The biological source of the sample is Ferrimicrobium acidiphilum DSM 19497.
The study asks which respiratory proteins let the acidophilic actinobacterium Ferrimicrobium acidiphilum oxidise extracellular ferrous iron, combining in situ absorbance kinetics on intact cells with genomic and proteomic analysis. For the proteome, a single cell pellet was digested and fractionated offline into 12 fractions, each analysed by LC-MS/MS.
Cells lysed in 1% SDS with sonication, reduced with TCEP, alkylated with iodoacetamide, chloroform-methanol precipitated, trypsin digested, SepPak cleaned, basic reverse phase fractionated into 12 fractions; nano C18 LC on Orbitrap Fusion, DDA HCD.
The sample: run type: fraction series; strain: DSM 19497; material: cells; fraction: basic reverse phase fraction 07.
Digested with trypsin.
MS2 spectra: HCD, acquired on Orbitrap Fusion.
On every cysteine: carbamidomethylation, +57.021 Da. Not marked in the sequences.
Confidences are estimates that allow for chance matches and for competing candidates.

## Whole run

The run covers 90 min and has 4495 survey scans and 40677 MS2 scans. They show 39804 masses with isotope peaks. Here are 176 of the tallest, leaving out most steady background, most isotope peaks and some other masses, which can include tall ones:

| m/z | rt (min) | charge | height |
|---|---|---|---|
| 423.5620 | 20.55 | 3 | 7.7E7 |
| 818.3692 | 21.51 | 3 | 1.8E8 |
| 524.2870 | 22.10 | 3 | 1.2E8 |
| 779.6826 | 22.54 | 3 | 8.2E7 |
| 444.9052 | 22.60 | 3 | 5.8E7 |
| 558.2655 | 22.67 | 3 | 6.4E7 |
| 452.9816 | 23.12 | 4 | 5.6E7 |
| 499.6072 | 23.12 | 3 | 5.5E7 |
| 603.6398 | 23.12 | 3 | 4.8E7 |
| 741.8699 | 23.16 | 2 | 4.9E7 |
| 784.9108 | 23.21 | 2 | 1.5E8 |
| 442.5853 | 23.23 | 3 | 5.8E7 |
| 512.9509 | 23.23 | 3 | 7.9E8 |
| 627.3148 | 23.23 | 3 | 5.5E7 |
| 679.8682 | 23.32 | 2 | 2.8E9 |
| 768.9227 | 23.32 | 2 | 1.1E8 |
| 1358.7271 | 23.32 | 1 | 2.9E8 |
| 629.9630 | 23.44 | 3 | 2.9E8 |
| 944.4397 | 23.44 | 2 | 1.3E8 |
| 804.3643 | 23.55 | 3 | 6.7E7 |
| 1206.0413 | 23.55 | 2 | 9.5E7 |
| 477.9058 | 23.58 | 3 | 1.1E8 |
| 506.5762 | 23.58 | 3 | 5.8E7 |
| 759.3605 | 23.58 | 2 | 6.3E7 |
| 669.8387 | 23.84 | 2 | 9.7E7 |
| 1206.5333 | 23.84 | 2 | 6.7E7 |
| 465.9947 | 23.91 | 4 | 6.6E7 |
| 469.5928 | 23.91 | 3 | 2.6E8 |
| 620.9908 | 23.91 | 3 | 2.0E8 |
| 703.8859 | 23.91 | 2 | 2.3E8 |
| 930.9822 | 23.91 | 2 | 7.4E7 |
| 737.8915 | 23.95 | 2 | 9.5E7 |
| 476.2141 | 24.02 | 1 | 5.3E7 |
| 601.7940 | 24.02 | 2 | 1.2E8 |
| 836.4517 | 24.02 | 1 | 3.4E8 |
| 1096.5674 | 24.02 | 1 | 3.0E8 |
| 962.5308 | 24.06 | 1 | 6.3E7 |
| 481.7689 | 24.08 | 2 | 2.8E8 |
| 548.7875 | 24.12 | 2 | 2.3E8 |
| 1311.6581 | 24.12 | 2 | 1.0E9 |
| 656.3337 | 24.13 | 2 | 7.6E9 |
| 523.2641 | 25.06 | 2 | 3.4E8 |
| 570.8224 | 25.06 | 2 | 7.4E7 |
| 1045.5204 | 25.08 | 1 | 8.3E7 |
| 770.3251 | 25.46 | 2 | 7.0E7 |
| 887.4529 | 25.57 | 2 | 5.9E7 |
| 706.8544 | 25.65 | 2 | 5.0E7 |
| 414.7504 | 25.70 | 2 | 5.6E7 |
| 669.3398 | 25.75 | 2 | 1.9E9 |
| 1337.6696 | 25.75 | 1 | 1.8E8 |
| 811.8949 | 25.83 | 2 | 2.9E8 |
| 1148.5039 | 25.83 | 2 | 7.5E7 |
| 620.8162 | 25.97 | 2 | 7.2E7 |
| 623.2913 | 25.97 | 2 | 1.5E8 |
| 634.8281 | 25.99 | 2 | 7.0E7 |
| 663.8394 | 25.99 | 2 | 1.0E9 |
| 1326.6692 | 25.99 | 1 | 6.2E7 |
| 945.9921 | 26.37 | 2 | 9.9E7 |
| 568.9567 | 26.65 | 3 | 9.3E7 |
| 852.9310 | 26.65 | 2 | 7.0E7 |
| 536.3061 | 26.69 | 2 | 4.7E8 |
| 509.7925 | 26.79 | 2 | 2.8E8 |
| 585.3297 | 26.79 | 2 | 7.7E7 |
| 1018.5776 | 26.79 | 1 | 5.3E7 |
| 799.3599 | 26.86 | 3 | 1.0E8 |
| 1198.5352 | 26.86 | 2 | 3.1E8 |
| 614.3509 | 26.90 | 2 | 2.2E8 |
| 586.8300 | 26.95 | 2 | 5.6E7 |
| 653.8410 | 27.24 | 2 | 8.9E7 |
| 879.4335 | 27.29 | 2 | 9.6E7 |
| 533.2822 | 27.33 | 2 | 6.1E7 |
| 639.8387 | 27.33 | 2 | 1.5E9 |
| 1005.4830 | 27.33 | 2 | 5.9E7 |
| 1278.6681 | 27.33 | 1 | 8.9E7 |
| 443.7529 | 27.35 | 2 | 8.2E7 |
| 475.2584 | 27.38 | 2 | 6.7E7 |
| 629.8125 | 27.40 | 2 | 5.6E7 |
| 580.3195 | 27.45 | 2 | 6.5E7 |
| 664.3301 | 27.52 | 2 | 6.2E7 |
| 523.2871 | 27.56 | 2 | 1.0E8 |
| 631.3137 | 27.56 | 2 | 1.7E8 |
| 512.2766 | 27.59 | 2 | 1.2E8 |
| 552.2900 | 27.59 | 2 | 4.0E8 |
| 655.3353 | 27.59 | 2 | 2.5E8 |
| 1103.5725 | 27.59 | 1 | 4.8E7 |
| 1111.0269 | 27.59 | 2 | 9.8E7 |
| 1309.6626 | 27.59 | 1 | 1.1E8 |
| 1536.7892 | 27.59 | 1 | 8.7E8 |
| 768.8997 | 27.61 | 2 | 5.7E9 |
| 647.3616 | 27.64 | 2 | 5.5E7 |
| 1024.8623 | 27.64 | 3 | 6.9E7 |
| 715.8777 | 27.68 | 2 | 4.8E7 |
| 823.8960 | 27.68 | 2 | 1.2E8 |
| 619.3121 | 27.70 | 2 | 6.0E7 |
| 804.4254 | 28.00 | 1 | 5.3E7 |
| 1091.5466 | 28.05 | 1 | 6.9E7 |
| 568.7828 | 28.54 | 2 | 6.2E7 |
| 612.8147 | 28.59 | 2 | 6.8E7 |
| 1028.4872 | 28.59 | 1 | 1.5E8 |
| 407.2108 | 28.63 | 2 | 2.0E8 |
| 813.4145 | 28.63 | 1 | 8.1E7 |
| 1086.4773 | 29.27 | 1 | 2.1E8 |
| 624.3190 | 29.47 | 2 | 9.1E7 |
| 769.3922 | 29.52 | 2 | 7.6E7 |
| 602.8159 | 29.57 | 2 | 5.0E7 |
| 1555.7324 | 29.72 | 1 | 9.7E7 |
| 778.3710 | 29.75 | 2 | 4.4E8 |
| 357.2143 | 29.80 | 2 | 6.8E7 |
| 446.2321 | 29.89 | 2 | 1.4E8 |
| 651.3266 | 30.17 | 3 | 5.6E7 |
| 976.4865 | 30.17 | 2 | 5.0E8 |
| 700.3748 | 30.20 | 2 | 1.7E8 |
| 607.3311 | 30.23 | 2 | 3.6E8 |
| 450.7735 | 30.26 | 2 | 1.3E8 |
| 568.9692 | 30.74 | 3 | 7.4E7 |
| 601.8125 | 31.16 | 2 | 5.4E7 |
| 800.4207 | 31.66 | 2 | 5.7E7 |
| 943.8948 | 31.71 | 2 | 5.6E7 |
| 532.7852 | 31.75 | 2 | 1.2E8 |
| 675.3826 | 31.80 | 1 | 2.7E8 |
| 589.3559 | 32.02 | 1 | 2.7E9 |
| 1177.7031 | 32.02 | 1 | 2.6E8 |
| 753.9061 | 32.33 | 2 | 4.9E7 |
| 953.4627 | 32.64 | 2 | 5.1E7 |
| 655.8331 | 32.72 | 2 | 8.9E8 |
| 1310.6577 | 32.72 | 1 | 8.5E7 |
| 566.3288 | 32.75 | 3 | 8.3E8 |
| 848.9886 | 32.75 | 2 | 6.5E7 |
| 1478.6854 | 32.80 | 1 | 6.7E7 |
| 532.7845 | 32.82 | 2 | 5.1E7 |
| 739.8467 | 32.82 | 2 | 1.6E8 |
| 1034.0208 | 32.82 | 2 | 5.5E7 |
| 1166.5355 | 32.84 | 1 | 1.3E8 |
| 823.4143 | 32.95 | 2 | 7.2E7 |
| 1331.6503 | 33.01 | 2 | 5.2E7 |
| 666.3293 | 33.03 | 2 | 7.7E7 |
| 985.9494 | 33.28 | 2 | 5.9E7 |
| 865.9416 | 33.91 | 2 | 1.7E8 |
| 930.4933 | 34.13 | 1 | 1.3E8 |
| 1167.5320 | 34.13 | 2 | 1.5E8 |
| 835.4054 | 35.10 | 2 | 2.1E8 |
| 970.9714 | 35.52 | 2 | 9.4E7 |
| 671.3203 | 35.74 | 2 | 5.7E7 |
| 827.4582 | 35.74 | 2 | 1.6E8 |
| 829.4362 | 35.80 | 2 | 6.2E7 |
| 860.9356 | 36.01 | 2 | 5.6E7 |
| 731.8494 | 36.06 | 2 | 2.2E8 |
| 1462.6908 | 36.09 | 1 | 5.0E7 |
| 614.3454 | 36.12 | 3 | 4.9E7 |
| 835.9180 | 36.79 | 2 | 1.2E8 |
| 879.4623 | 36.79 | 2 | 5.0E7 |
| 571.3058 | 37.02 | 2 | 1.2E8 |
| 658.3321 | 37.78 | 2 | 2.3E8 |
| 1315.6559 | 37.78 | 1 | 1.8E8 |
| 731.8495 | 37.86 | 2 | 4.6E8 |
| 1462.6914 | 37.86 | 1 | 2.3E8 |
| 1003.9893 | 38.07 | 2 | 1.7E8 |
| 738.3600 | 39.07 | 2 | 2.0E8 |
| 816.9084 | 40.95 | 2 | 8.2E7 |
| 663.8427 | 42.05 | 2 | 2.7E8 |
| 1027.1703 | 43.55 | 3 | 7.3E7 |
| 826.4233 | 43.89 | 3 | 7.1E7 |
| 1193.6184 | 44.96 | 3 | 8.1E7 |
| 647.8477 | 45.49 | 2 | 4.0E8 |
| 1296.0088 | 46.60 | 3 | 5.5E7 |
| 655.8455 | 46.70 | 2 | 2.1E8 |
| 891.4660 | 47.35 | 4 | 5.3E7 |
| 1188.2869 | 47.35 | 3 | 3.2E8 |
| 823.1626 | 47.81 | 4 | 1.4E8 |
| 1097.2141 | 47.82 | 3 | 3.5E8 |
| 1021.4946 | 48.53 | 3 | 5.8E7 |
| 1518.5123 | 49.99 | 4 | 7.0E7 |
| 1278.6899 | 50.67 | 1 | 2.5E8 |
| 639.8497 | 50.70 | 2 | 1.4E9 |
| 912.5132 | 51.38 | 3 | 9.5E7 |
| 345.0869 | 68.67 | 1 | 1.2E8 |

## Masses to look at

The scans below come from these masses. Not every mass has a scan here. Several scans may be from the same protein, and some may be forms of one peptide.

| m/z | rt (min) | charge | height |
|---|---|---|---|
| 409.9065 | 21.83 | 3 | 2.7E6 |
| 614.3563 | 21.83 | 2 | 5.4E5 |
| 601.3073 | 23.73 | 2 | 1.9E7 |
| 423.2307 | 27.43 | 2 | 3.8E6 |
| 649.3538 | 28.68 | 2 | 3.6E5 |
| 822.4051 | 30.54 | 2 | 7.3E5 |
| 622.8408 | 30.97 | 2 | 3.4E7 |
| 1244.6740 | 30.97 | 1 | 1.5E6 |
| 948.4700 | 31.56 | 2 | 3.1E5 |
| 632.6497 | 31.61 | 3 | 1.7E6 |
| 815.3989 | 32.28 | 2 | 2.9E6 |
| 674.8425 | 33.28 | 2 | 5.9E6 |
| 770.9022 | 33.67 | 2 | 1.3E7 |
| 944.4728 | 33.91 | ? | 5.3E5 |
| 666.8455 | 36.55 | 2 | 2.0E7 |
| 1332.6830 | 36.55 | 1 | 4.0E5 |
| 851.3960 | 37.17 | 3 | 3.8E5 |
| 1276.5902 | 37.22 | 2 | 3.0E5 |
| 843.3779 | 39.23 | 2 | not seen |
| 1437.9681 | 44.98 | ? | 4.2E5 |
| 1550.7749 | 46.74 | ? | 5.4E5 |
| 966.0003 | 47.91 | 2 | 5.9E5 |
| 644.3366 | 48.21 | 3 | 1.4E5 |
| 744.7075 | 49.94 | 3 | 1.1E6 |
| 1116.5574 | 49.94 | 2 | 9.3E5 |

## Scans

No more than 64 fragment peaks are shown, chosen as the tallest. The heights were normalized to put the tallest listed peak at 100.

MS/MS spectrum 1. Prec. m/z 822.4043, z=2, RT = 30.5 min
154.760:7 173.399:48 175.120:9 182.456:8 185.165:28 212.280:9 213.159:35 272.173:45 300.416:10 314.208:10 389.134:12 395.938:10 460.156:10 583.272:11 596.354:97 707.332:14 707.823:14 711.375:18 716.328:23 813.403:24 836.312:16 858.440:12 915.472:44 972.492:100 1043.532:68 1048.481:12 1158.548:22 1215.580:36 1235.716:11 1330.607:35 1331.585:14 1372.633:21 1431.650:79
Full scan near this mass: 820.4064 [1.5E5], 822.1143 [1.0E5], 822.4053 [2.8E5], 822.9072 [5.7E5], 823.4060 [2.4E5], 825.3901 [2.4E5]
Annotation:
* 175.120 = y1
* 185.165 = a2
* 213.159 = b2
* 272.173 = y2
* 314.208 = b3
* 389.134 = internal TDGD
* 583.272 = b6-H2O
* 596.354 = y5
* 707.332 = y14-H2O(2+)
* 707.823 = y14-NH3(2+)
* 711.375 = y6
* 716.328 = y14(2+)
* 813.403 = prec-H2O(2+)
* 858.440 = y7
* 915.472 = y8
* 972.492 = y9
* 1043.532 = y10
* 1158.548 = y11
* 1215.580 = y12
* 1330.607 = y13
* 1372.633 = b14
* 1431.650 = y14
ID: IVTDGDAGGFDPNIPR
Chance of being right: 0.99
Competing matches: none in contention

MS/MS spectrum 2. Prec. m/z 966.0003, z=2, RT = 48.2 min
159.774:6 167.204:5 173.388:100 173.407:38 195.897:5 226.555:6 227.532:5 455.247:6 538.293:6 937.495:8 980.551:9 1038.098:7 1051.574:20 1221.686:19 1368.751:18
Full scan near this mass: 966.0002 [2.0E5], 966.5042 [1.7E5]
Annotation:
* 538.293 = y4
* 980.551 = y8
* 1051.574 = y9
* 1221.686 = y11
* 1368.751 = y12
ID: SSQM[Oxidation]IFGIAETIVYLSR
Chance of being right: 0.90
Competing matches: none in contention

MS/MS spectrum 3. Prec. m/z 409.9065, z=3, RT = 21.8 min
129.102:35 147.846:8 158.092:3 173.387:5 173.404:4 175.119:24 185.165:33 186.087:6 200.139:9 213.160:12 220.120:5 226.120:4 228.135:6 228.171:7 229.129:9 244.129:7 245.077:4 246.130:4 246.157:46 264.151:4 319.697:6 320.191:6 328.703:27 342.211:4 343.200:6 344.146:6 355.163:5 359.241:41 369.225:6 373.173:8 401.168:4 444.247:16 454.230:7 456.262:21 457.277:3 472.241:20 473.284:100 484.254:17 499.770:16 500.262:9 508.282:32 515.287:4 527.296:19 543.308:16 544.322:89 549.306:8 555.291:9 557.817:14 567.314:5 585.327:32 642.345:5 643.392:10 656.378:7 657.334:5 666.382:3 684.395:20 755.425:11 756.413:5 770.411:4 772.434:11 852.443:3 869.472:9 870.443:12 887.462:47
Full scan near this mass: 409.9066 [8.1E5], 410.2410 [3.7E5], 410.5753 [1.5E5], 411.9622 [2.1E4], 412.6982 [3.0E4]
Annotation:
* 158.092 = y1-NH3
* 175.119 = y1
* 185.165 = a2
* 186.087 = internal AN
* 200.139 = internal NI-CO
* 213.160 = b2
* 228.135 = internal NI
* 228.171 = internal VK
* 229.129 = y2-NH3
* 244.129 = internal KD
* 245.077 = internal DE
* 246.157 = y2
* 264.151 = y5-NH3(2+)
* 342.211 = y3-NH3
* 343.200 = internal VKD
* 344.146 = internal DEV
* 355.163 = internal KDE-H2O
* 359.241 = y3
* 373.173 = internal KDE
* 456.262 = y4-NH3
* 472.241 = internal VKDE
* 473.284 = y4
* 499.770 = y9-NH3(2+)
* 508.282 = y9(2+)
* 544.322 = y5
* 549.306 = y10-NH3(2+)
* 557.817 = y10(2+)
* 567.314 = b5-H2O
* 585.327 = b5
* 643.392 = y6
* 666.382 = b6-H2O
* 684.395 = b6
* 755.425 = b7
* 772.434 = y7
* 852.443 = b8-NH3
* 869.472 = b8
* 870.443 = y8-NH3
* 887.462 = y8
ID: IVKDEVANIAR
Chance of being right: 0.99
Competing matches: none in contention

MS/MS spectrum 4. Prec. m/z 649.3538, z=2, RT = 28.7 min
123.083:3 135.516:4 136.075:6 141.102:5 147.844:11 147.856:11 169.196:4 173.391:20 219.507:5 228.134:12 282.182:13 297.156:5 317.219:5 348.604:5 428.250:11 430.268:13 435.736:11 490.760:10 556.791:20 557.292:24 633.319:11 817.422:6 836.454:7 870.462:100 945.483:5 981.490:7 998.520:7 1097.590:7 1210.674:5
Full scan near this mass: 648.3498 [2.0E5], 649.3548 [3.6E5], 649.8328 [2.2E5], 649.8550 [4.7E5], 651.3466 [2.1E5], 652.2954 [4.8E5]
Annotation:
* 228.134 = internal VQ
* 282.182 = b3-H2O
* 428.250 = b4
* 430.268 = y4
* 435.736 = y8(2+)
* 490.760 = y9-H2O(2+)
* 870.462 = y8
* 981.490 = y9-NH3
* 998.520 = y9
* 1097.590 = y10
ID: LSVQPLDDPVSK
Chance of being right: 0.90
Competing matches: none in contention

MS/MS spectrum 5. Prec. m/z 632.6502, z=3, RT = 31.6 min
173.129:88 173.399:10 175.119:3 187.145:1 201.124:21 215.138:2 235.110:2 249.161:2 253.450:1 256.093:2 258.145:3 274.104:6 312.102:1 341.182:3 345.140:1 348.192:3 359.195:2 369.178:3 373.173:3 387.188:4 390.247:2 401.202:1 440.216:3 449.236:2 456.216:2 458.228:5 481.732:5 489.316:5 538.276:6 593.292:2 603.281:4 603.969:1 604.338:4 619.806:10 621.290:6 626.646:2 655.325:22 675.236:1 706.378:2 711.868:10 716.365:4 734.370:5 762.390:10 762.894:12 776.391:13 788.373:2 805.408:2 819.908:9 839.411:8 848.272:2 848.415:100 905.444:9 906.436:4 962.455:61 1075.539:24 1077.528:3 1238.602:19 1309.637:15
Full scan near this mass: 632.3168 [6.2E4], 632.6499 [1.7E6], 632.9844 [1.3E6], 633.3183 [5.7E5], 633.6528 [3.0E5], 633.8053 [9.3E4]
Annotation:
* 173.129 = a2
* 175.119 = y1
* 187.145 = internal TI-CO
* 201.124 = b2
* 215.138 = internal TI
* 235.110 = internal AY
* 256.093 = internal GDT-H2O
* 258.145 = b3
* 274.104 = internal GDT
* 348.192 = internal IAY
* 373.173 = b4
* 387.188 = internal LGDT
* 390.247 = y3
* 401.202 = internal DTIA
* 481.732 = y9(2+)
* 489.316 = y4
* 538.276 = y10(2+)
* 604.338 = y5
* 619.806 = y11(2+)
* 626.646 = prec-H2O(3+)
* 655.325 = y12(2+)
* 711.868 = y13(2+)
* 762.390 = y14(2+)
* 762.894 = y14(2+)+i
* 776.391 = y7
* 819.908 = y15(2+)
* 839.411 = y16-H2O(2+)
* 848.415 = y16(2+)
* 962.455 = y9
* 1075.539 = y10
* 1238.602 = y11
* 1309.637 = y12
ID: SLGDTIAYIGEGDDVSKR
Chance of being right: 0.99
Competing matches: none in contention

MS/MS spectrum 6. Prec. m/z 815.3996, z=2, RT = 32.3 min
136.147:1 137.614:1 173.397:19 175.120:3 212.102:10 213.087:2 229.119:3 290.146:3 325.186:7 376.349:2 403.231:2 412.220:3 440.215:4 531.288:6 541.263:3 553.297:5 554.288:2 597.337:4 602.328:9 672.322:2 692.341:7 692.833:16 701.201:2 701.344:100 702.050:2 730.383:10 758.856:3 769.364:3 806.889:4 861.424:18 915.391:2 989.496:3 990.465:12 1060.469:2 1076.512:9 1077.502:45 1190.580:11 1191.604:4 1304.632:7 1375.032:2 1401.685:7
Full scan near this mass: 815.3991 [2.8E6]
Annotation:
* 175.120 = y1
* 212.102 = internal PN
* 213.087 = internal DP
* 229.119 = b2
* 290.146 = y2
* 325.186 = internal PNL
* 403.231 = y3
* 412.220 = a4
* 440.215 = b4
* 531.288 = y4
* 541.263 = internal PNLSQ[Deamidated]
* 553.297 = b5
* 602.328 = y5
* 692.341 = y12-H2O(2+)
* 692.833 = y12-NH3(2+)
* 701.344 = y12(2+)
* 730.383 = y6
* 758.856 = y13(2+)
* 769.364 = b7
* 806.889 = prec-NH3(2+)
* 861.424 = y7
* 990.465 = y8
* 1060.469 = y9-NH3
* 1077.502 = y9
* 1190.580 = y10
* 1304.632 = y11
* 1401.685 = y12
ID: IDPNLSQ[Deamidated]MQAQIDR
Chance of being right: 0.99
Competing matches: none in contention

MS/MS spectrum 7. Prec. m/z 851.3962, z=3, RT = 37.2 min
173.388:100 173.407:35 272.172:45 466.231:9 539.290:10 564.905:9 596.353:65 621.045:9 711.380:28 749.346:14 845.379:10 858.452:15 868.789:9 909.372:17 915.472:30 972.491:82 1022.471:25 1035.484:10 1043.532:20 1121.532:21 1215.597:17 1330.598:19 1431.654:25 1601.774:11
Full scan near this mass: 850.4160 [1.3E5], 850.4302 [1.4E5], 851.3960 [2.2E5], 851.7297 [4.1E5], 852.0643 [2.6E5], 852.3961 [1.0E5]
Relative to scan 1, the neutral mass is about 908.37 Da heavier. Shared peaks include that scan's y5, y6, y7, y8, y9, y10, y13 and y14. Moved by the same mass: scan 1's b2 to 1121.532 (b10 here).
Annotation:
* 272.172 = y2
* 596.353 = y5
* 711.380 = y6
* 749.346 = b7
* 858.452 = y7
* 909.372 = b8
* 915.472 = y8
* 972.491 = y9
* 1022.471 = b9
* 1043.532 = y10
* 1121.532 = b10
* 1330.598 = y13
* 1431.654 = y14
ID: QGTEVAYCIVTDGDAGGFDPNIPR
Chance of being right: 0.99
Competing matches: none in contention

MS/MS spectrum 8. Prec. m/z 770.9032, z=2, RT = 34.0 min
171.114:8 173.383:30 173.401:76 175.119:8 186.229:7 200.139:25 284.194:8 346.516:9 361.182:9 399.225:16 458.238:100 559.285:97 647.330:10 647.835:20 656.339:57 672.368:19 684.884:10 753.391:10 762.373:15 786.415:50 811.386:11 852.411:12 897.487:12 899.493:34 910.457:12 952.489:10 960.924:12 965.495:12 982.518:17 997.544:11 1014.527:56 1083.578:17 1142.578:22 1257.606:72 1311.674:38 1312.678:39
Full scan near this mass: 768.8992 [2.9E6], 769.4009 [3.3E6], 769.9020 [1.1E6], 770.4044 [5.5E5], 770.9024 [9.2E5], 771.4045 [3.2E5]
Annotation:
* 171.114 = b2
* 175.119 = y1
* 284.194 = b3
* 361.182 = y3
* 399.225 = b4
* 458.238 = y4
* 559.285 = y5
* 672.368 = y6
* 786.415 = y7
* 852.411 = b8-NH3
* 899.493 = y8
* 965.495 = b9-NH3
* 982.518 = b9
* 1014.527 = y9
* 1083.578 = b10
* 1142.578 = y10
* 1257.606 = y11
ID: GLIDQDLNITPEGR
Chance of being right: 0.99
Competing matches: none in contention

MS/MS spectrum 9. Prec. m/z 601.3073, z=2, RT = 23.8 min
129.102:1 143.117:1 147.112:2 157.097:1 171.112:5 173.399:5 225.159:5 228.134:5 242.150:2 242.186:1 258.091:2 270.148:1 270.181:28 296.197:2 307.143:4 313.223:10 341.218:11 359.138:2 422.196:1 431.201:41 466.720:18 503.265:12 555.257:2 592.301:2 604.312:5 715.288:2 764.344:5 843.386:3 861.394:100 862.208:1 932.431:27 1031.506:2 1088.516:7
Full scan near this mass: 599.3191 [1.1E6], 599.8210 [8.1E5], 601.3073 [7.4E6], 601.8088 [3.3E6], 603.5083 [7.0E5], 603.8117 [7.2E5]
Annotation:
* 129.102 = y1-H2O
* 143.117 = a2
* 147.112 = y1
* 157.097 = internal GV
* 171.112 = b2
* 228.134 = internal GVA
* 242.186 = a3
* 258.091 = internal PC
* 270.181 = b3
* 307.143 = y2
* 313.223 = a4
* 341.218 = b4
* 359.138 = internal PCT
* 422.196 = y7-H2O(2+)
* 431.201 = y7(2+)
* 466.720 = y8(2+)
* 503.265 = y4
* 555.257 = internal PCTPV
* 592.301 = prec-H2O(2+)
* 604.312 = y5
* 715.288 = internal PCTPVC
* 764.344 = y6
* 843.386 = y7-H2O
* 861.394 = y7
* 932.431 = y8
* 1031.506 = y9
* 1088.516 = y10
ID: LGVAPCTPVCK
Chance of being right: 0.99
Competing matches: none in contention

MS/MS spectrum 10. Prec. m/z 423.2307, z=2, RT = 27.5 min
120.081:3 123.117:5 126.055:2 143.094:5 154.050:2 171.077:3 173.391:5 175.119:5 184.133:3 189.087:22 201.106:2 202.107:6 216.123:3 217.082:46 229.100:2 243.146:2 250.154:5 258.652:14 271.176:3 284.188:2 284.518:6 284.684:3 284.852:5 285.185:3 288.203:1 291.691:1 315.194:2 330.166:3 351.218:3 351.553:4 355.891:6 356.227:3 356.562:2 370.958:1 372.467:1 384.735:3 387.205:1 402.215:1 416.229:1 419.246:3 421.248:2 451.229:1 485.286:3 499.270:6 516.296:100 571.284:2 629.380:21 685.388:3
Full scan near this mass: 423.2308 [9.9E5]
Annotation:
* 175.119 = y1
* 189.087 = a2
* 201.106 = internal PM-CO
* 217.082 = b2
* 229.100 = internal PM
* 258.652 = y4(2+)
* 271.176 = y2-NH3
* 288.203 = y2
* 315.194 = y5(2+)
* 330.166 = b3
* 402.215 = y3-NH3
* 419.246 = y3
* 499.270 = y4-NH3
* 516.296 = y4
* 629.380 = y5
ID: SEIPMIR
Chance of being right: 0.99
Competing matches: none in contention

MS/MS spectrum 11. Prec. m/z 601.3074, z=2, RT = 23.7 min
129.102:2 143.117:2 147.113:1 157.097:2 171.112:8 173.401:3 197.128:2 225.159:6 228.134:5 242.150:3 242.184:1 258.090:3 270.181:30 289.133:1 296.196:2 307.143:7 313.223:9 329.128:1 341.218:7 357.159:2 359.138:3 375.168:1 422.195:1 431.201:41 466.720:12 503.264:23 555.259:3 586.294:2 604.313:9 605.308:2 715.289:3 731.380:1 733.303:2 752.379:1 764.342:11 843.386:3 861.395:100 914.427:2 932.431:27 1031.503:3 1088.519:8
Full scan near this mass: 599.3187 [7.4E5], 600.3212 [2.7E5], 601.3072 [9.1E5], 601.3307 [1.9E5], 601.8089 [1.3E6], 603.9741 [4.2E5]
The same precursor as scan 9 and at about the same time. Recurring here: scan 9's y5, y6, y7, y7(2+), y8, y8(2+), y9 and y10.
Annotation:
* 129.102 = y1-H2O
* 143.117 = a2
* 147.113 = y1
* 157.097 = internal GV
* 171.112 = b2
* 197.128 = internal PV
* 228.134 = internal GVA
* 242.184 = a3
* 258.090 = internal PC
* 270.181 = b3
* 289.133 = y2-H2O
* 307.143 = y2
* 313.223 = a4
* 329.128 = internal APC
* 341.218 = b4
* 357.159 = internal PVC
* 359.138 = internal PCT
* 422.195 = y7-H2O(2+)
* 431.201 = y7(2+)
* 466.720 = y8(2+)
* 503.264 = y4
* 555.259 = internal PCTPV
* 604.313 = y5
* 715.289 = internal PCTPVC
* 764.342 = y6
* 843.386 = y7-H2O
* 861.395 = y7
* 914.427 = y8-H2O
* 932.431 = y8
* 1031.503 = y9
* 1088.519 = y10
ID: LGVAPCTPVCK
Chance of being right: 0.99
Competing matches: none in contention

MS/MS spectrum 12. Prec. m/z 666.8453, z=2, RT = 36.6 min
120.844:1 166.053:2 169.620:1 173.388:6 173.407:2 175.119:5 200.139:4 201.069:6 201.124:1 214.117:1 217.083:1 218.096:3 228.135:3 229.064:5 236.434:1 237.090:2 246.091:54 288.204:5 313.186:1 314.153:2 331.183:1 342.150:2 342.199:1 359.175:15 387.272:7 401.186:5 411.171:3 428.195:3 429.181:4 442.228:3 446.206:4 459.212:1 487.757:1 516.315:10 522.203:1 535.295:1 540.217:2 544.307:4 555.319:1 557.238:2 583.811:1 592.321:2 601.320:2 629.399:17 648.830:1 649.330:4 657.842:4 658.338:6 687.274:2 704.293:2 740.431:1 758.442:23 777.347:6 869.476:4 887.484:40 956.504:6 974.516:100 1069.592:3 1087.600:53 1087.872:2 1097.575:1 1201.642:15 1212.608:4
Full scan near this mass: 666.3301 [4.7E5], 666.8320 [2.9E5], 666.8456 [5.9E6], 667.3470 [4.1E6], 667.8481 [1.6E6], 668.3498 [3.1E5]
Annotation:
* 175.119 = y1
* 200.139 = internal NL-CO
* 201.124 = internal LS
* 217.083 = internal SE
* 218.096 = a2
* 228.135 = internal NL
* 229.064 = b2-NH3
* 246.091 = b2
* 288.204 = y2
* 331.183 = a3
* 342.150 = b3-NH3
* 359.175 = b3
* 387.272 = y3
* 428.195 = b4-H2O
* 429.181 = b4-NH3
* 446.206 = b4
* 459.212 = internal LSEE
* 487.757 = y8(2+)
* 516.315 = y4
* 535.295 = y9-H2O(2+)
* 544.307 = y9(2+)
* 557.238 = b5-H2O
* 592.321 = y10-H2O(2+)
* 601.320 = y10(2+)
* 629.399 = y5
* 657.842 = prec-H2O(2+)
* 658.338 = prec-NH3(2+)
* 704.293 = b6
* 740.431 = y6-H2O
* 758.442 = y6
* 869.476 = y7-H2O
* 887.484 = y7
* 956.504 = y8-H2O
* 974.516 = y8
* 1069.592 = y9-H2O
* 1087.600 = y9
* 1201.642 = y10
ID: MNLSEELEVIR
Chance of being right: 0.99
Competing matches: none in contention

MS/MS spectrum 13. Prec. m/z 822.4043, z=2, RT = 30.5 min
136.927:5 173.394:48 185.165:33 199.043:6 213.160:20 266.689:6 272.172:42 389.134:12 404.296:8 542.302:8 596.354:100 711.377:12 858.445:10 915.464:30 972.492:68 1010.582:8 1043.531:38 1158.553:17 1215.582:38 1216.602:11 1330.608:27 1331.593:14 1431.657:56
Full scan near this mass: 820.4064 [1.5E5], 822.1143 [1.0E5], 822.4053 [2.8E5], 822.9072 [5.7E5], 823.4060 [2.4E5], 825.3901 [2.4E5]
Same precursor as scan 1 and at about the same time. Recurring here: scan 1's y7, y8, y9, y10, y11, y12, y13 and y14.
Annotation:
* 185.165 = a2
* 213.160 = b2
* 272.172 = y2
* 389.134 = internal TDGD
* 596.354 = y5
* 711.377 = y6
* 858.445 = y7
* 915.464 = y8
* 972.492 = y9
* 1043.531 = y10
* 1158.553 = y11
* 1215.582 = y12
* 1330.608 = y13
* 1431.657 = y14
ID: IVTDGDAGGFDPNIPR
Chance of being right: 0.99
Competing matches: none in contention

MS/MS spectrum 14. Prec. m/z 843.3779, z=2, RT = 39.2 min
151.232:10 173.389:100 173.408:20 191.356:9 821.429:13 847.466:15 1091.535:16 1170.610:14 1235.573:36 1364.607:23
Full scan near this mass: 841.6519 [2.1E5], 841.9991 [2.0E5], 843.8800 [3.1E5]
Annotation:
* 847.466 = y6
* 1091.535 = y8
* 1235.573 = y10
* 1364.607 = y11
ID: TGYEGSQ[Deamidated]DWEMILR
Chance of being right: 0.80
Competing matches: other, 0.20

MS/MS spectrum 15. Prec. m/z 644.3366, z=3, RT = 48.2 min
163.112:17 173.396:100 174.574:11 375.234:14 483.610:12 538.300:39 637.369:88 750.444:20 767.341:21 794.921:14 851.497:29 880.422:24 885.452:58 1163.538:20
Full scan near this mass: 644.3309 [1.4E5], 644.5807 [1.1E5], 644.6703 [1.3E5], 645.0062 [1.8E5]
Annotation:
* 375.234 = y3
* 538.300 = y4
* 637.369 = y5
* 750.444 = y6
* 767.341 = b7
* 851.497 = y7
* 880.422 = b8
* 1163.538 = b11-H2O
ID: SSQM[Oxidation]IFGIAETIVYLSR
Chance of being right: 0.90
Competing matches: none in contention

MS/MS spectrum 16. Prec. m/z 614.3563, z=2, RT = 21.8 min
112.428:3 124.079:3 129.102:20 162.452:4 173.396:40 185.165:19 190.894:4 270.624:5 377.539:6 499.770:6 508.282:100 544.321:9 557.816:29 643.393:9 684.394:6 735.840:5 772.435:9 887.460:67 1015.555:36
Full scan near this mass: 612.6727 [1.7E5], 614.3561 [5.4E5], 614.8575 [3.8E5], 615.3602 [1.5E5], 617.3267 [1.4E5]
Same neutral mass as scan 3, at another charge and at about the same time. Recurring here: scan 3's b6, y5, y6, y7, y8, y9(2+) and y10(2+).
Annotation:
* 185.165 = a2
* 499.770 = y9-NH3(2+)
* 508.282 = y9(2+)
* 544.321 = y5
* 557.816 = y10(2+)
* 643.393 = y6
* 684.394 = b6
* 772.435 = y7
* 887.460 = y8
* 1015.555 = y9
ID: IVKDEVANIAR
Chance of being right: 0.99
Competing matches: none in contention

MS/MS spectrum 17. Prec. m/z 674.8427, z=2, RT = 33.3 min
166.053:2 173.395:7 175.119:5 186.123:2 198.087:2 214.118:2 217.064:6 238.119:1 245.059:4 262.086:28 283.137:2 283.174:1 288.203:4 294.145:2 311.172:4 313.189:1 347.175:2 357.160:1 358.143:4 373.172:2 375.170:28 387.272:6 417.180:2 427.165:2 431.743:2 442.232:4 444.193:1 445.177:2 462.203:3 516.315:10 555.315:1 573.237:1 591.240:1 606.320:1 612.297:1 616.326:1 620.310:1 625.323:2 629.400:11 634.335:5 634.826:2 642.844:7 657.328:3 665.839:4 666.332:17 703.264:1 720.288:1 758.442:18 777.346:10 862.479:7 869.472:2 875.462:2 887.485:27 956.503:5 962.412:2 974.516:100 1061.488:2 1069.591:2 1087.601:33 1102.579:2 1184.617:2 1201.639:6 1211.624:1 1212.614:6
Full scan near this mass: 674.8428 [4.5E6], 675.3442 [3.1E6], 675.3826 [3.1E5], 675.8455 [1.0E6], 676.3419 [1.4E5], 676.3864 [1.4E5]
Compared with scan 12, this peptide measures about 15.99 Da heavier. Shared peaks include that scan's y3, y4, y5, y6, y7, y8, y9 and y10. Moved by the same mass: that scan's b2 to 262.086, b3 to 375.170, b4 to 462.203, b6 to 720.288.
Annotation:
* 175.119 = y1
* 198.087 = b2-CH4SO
* 245.059 = b2-NH3
* 262.086 = b2
* 288.203 = y2
* 311.172 = b3-CH4SO
* 347.175 = a3
* 357.160 = b3-H2O
* 358.143 = b3-NH3
* 375.170 = b3
* 387.272 = y3
* 444.193 = b4-H2O
* 445.177 = b4-NH3
* 462.203 = b4
* 516.315 = y4
* 573.237 = b5-H2O
* 591.240 = b5
* 629.400 = y5
* 642.844 = prec-CH4SO(2+)
* 665.839 = prec-H2O(2+)
* 666.332 = prec-NH3(2+)
* 703.264 = b6-NH3
* 720.288 = b6
* 758.442 = y6
* 869.472 = y7-H2O
* 887.485 = y7
* 956.503 = y8-H2O
* 962.412 = b8
* 974.516 = y8
* 1061.488 = b9
* 1069.591 = y9-H2O
* 1087.601 = y9
* 1184.617 = y10-NH3
* 1201.639 = y10
ID: M[Oxidation]NLSEELEVIR
Chance of being right: 0.99
Competing matches: none in contention

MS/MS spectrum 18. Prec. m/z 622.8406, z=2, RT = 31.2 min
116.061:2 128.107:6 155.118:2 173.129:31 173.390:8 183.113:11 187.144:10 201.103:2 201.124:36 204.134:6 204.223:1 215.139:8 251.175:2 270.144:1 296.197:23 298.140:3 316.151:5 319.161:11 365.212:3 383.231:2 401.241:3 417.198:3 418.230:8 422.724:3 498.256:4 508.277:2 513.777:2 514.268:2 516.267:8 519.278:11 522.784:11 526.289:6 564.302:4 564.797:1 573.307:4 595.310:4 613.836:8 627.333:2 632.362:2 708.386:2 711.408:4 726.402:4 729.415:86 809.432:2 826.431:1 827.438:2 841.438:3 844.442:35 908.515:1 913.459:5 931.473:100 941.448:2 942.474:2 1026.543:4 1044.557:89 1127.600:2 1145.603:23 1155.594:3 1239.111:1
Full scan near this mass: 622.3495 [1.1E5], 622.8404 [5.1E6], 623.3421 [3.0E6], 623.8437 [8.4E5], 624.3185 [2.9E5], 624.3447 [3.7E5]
Annotation:
* 173.129 = a2
* 183.113 = b2-H2O
* 187.144 = internal TL-CO
* 201.124 = b2
* 204.134 = y2
* 215.139 = internal TL
* 296.197 = b3-H2O
* 298.140 = internal LSD-H2O
* 316.151 = internal LSD
* 319.161 = y3
* 365.212 = y7(2+)
* 383.231 = b4-H2O
* 401.241 = b4
* 417.198 = internal TLSD
* 418.230 = y4
* 422.724 = y8(2+)
* 498.256 = b5-H2O
* 513.777 = y10-H2O(2+)
* 514.268 = y10-NH3(2+)
* 516.267 = b5
* 519.278 = y5
* 522.784 = y10(2+)
* 526.289 = internal PLTVD
* 564.302 = y11-H2O(2+)
* 564.797 = y11-NH3(2+)
* 573.307 = y11(2+)
* 595.310 = b6-H2O
* 613.836 = prec-H2O(2+)
* 632.362 = y6
* 711.408 = y7-H2O
* 726.402 = b7
* 729.415 = y7
* 826.431 = y8-H2O
* 844.442 = y8
* 908.515 = b9-H2O
* 913.459 = y9-H2O
* 931.473 = y9
* 1026.543 = y10-H2O
* 1044.557 = y10
* 1127.600 = y11-H2O
* 1145.603 = y11
ID: VTLSDPLTVDGK
Chance of being right: 0.99
Competing matches: none in contention

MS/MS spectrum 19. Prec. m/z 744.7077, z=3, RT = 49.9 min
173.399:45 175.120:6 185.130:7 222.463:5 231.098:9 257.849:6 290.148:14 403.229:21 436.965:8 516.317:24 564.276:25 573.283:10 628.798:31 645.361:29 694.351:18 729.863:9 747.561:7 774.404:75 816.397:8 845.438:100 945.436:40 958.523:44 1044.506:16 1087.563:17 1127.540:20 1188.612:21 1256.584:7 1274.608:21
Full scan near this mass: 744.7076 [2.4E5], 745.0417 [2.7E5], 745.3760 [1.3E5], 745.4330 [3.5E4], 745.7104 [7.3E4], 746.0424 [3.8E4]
Annotation:
* 175.120 = y1
* 185.130 = b2
* 231.098 = internal TE
* 290.148 = y2
* 403.229 = y3
* 516.317 = y4
* 645.361 = y5
* 774.404 = y6
* 816.397 = b8
* 845.438 = y7
* 945.436 = b9
* 958.523 = y8
* 1044.506 = b10
* 1087.563 = y9
* 1127.540 = b11-H2O
* 1188.612 = y10
* 1256.584 = b12-H2O
* 1274.608 = b12
ID: LALACTDAEVTELAEELIDR
Chance of being right: 0.99
Competing matches: none in contention

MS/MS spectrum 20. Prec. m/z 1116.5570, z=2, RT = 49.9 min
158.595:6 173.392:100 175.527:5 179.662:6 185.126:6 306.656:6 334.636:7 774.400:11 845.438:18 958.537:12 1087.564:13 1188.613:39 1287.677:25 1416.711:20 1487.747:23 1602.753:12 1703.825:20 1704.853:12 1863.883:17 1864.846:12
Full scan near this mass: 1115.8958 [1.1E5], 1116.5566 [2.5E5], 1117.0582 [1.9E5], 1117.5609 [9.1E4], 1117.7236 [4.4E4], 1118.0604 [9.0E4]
The same neutral mass as scan 19, in a different charge state and at about the same time. Shared peaks include that scan's b2, y6, y7, y8, y9 and y10.
Annotation:
* 185.126 = b2
* 774.400 = y6
* 845.438 = y7
* 958.537 = y8
* 1087.564 = y9
* 1188.613 = y10
* 1287.677 = y11
* 1416.711 = y12
* 1487.747 = y13
* 1703.825 = y15
* 1863.883 = y16
ID: LALACTDAEVTELAEELIDR
Chance of being right: 0.99
Competing matches: none in contention

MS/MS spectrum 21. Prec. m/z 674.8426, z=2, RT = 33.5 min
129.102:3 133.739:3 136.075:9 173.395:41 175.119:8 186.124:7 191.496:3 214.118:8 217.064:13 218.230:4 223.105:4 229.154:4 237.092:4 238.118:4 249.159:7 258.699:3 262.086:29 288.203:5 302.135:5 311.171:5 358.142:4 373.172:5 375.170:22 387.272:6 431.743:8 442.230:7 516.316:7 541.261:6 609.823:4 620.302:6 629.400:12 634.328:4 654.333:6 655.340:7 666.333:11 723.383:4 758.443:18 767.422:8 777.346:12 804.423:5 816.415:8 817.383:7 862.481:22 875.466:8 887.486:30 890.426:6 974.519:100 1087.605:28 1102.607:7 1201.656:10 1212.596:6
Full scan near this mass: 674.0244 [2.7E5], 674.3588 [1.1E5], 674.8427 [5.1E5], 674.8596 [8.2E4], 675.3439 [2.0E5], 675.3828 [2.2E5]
The same precursor as scan 17 and at about the same time. Shared peaks include scan 17's y3, y4, y5, y6, y7, y8, y9 and y10.
Annotation:
* 175.119 = y1
* 262.086 = b2
* 288.203 = y2
* 311.171 = b3-CH4SO
* 358.142 = b3-NH3
* 375.170 = b3
* 387.272 = y3
* 516.316 = y4
* 629.400 = y5
* 666.333 = prec-NH3(2+)
* 758.443 = y6
* 887.486 = y7
* 974.519 = y8
* 1087.605 = y9
* 1201.656 = y10
ID: M[Oxidation]NLSEELEVIR
Chance of being right: 0.99
Competing matches: none in contention

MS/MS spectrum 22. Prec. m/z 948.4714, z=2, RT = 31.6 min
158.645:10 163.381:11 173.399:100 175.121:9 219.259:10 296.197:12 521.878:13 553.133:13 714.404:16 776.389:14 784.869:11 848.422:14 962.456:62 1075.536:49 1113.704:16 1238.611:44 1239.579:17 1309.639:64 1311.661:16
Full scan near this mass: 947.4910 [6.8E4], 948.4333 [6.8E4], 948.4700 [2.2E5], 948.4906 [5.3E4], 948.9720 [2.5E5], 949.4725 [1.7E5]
The same neutral mass as scan 5, in a different charge state and at about the same time. Shared peaks include that scan's y1, y7, y9, y10, y11, y12 and y16(2+).
Annotation:
* 175.121 = y1
* 776.389 = y7
* 848.422 = y16(2+)
* 962.456 = y9
* 1075.536 = y10
* 1238.611 = y11
* 1309.639 = y12
ID: SLGDTIAYIGEGDDVSKR
Chance of being right: 0.90
Competing matches: none in contention

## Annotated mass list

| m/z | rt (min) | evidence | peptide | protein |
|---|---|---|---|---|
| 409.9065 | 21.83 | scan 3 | IVKDEVANIAR | sunS1 |
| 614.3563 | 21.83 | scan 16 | IVKDEVANIAR | sunS1 |
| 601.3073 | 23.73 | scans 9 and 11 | LGVAPCTPVCK | Lipoprotein (A0A0D8FVK3) |
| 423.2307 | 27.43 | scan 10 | SEIPMIR | mca4 |
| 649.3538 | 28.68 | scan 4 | LSVQPLDDPVSK | Uncharacterized protein (A0A0D8FRH0) |
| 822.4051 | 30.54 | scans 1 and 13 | IVTDGDAGGFDPNIPR | mca4 |
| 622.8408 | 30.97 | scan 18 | VTLSDPLTVDGK | Lipoprotein (A0A0D8FVK3) |
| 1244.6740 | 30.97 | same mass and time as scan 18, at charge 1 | VTLSDPLTVDGK | Lipoprotein (A0A0D8FVK3) |
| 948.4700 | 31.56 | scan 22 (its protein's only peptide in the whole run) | SLGDTIAYIGEGDDVSKR | GIY-YIG domain-containing protein (A0A0D8FUK1) (rests on one peptide) |
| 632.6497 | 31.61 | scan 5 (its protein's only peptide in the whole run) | SLGDTIAYIGEGDDVSKR | GIY-YIG domain-containing protein (A0A0D8FUK1) (rests on one peptide) |
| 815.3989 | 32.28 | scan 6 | IDPNLSQ[Deamidated]MQAQIDR | sunS1 |
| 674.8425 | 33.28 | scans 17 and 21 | M[Oxidation]NLSEELEVIR | sunS1 |
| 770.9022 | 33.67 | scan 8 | GLIDQDLNITPEGR | Uncharacterized protein (A0A0D8FRH0) |
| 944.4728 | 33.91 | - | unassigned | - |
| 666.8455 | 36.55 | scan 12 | MNLSEELEVIR | sunS1 |
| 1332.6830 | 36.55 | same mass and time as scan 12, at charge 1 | MNLSEELEVIR | sunS1 |
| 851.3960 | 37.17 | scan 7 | QGTEVAYCIVTDGDAGGFDPNIPR | mca4 |
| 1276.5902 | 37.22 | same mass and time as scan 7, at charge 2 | QGTEVAYCIVTDGDAGGFDPNIPR | mca4 |
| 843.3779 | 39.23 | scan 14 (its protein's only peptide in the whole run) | TGYEGSQ[Deamidated]DWEMILR (uncertain) | epsE2, if the peptide is right (rests on one peptide) |
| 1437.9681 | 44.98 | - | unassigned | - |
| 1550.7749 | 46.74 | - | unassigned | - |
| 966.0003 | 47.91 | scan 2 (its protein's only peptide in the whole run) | SSQM[Oxidation]IFGIAETIVYLSR | Ureidoglycolate lyase (A0A0D8FY25) (rests on one peptide) |
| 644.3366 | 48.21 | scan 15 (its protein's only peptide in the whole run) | SSQM[Oxidation]IFGIAETIVYLSR | Ureidoglycolate lyase (A0A0D8FY25) (rests on one peptide) |
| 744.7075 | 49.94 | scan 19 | LALACTDAEVTELAEELIDR | mfd |
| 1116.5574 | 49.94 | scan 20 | LALACTDAEVTELAEELIDR | mfd |

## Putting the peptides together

- Scans 1, 7, 10 and 13: 3 peptides of Mycothiol S-conjugate amidase (mca4, A0A0D8FSH4). These scans cover residues 36-66 of its 240 residues.
- Scans 3, 6, 12, 16, 17 and 21: 3 peptides of SPBc2 prophage-derived glycosyltransferase SunS (sunS1, A0A0D8FWE2). These scans cover residues 1-11, 108-118 and 455-468 of its 498 residues.
- Scans 4 and 8: 2 peptides of Uncharacterized protein (FEAC_23570, A0A0D8FRH0). These scans cover residues 144-155 and 222-235 of its 294 residues.
- Scans 9, 11 and 18: 2 peptides of Lipoprotein (FEAC_10140, A0A0D8FVK3). These scans cover residues 78-88 and 100-111 of its 136 residues.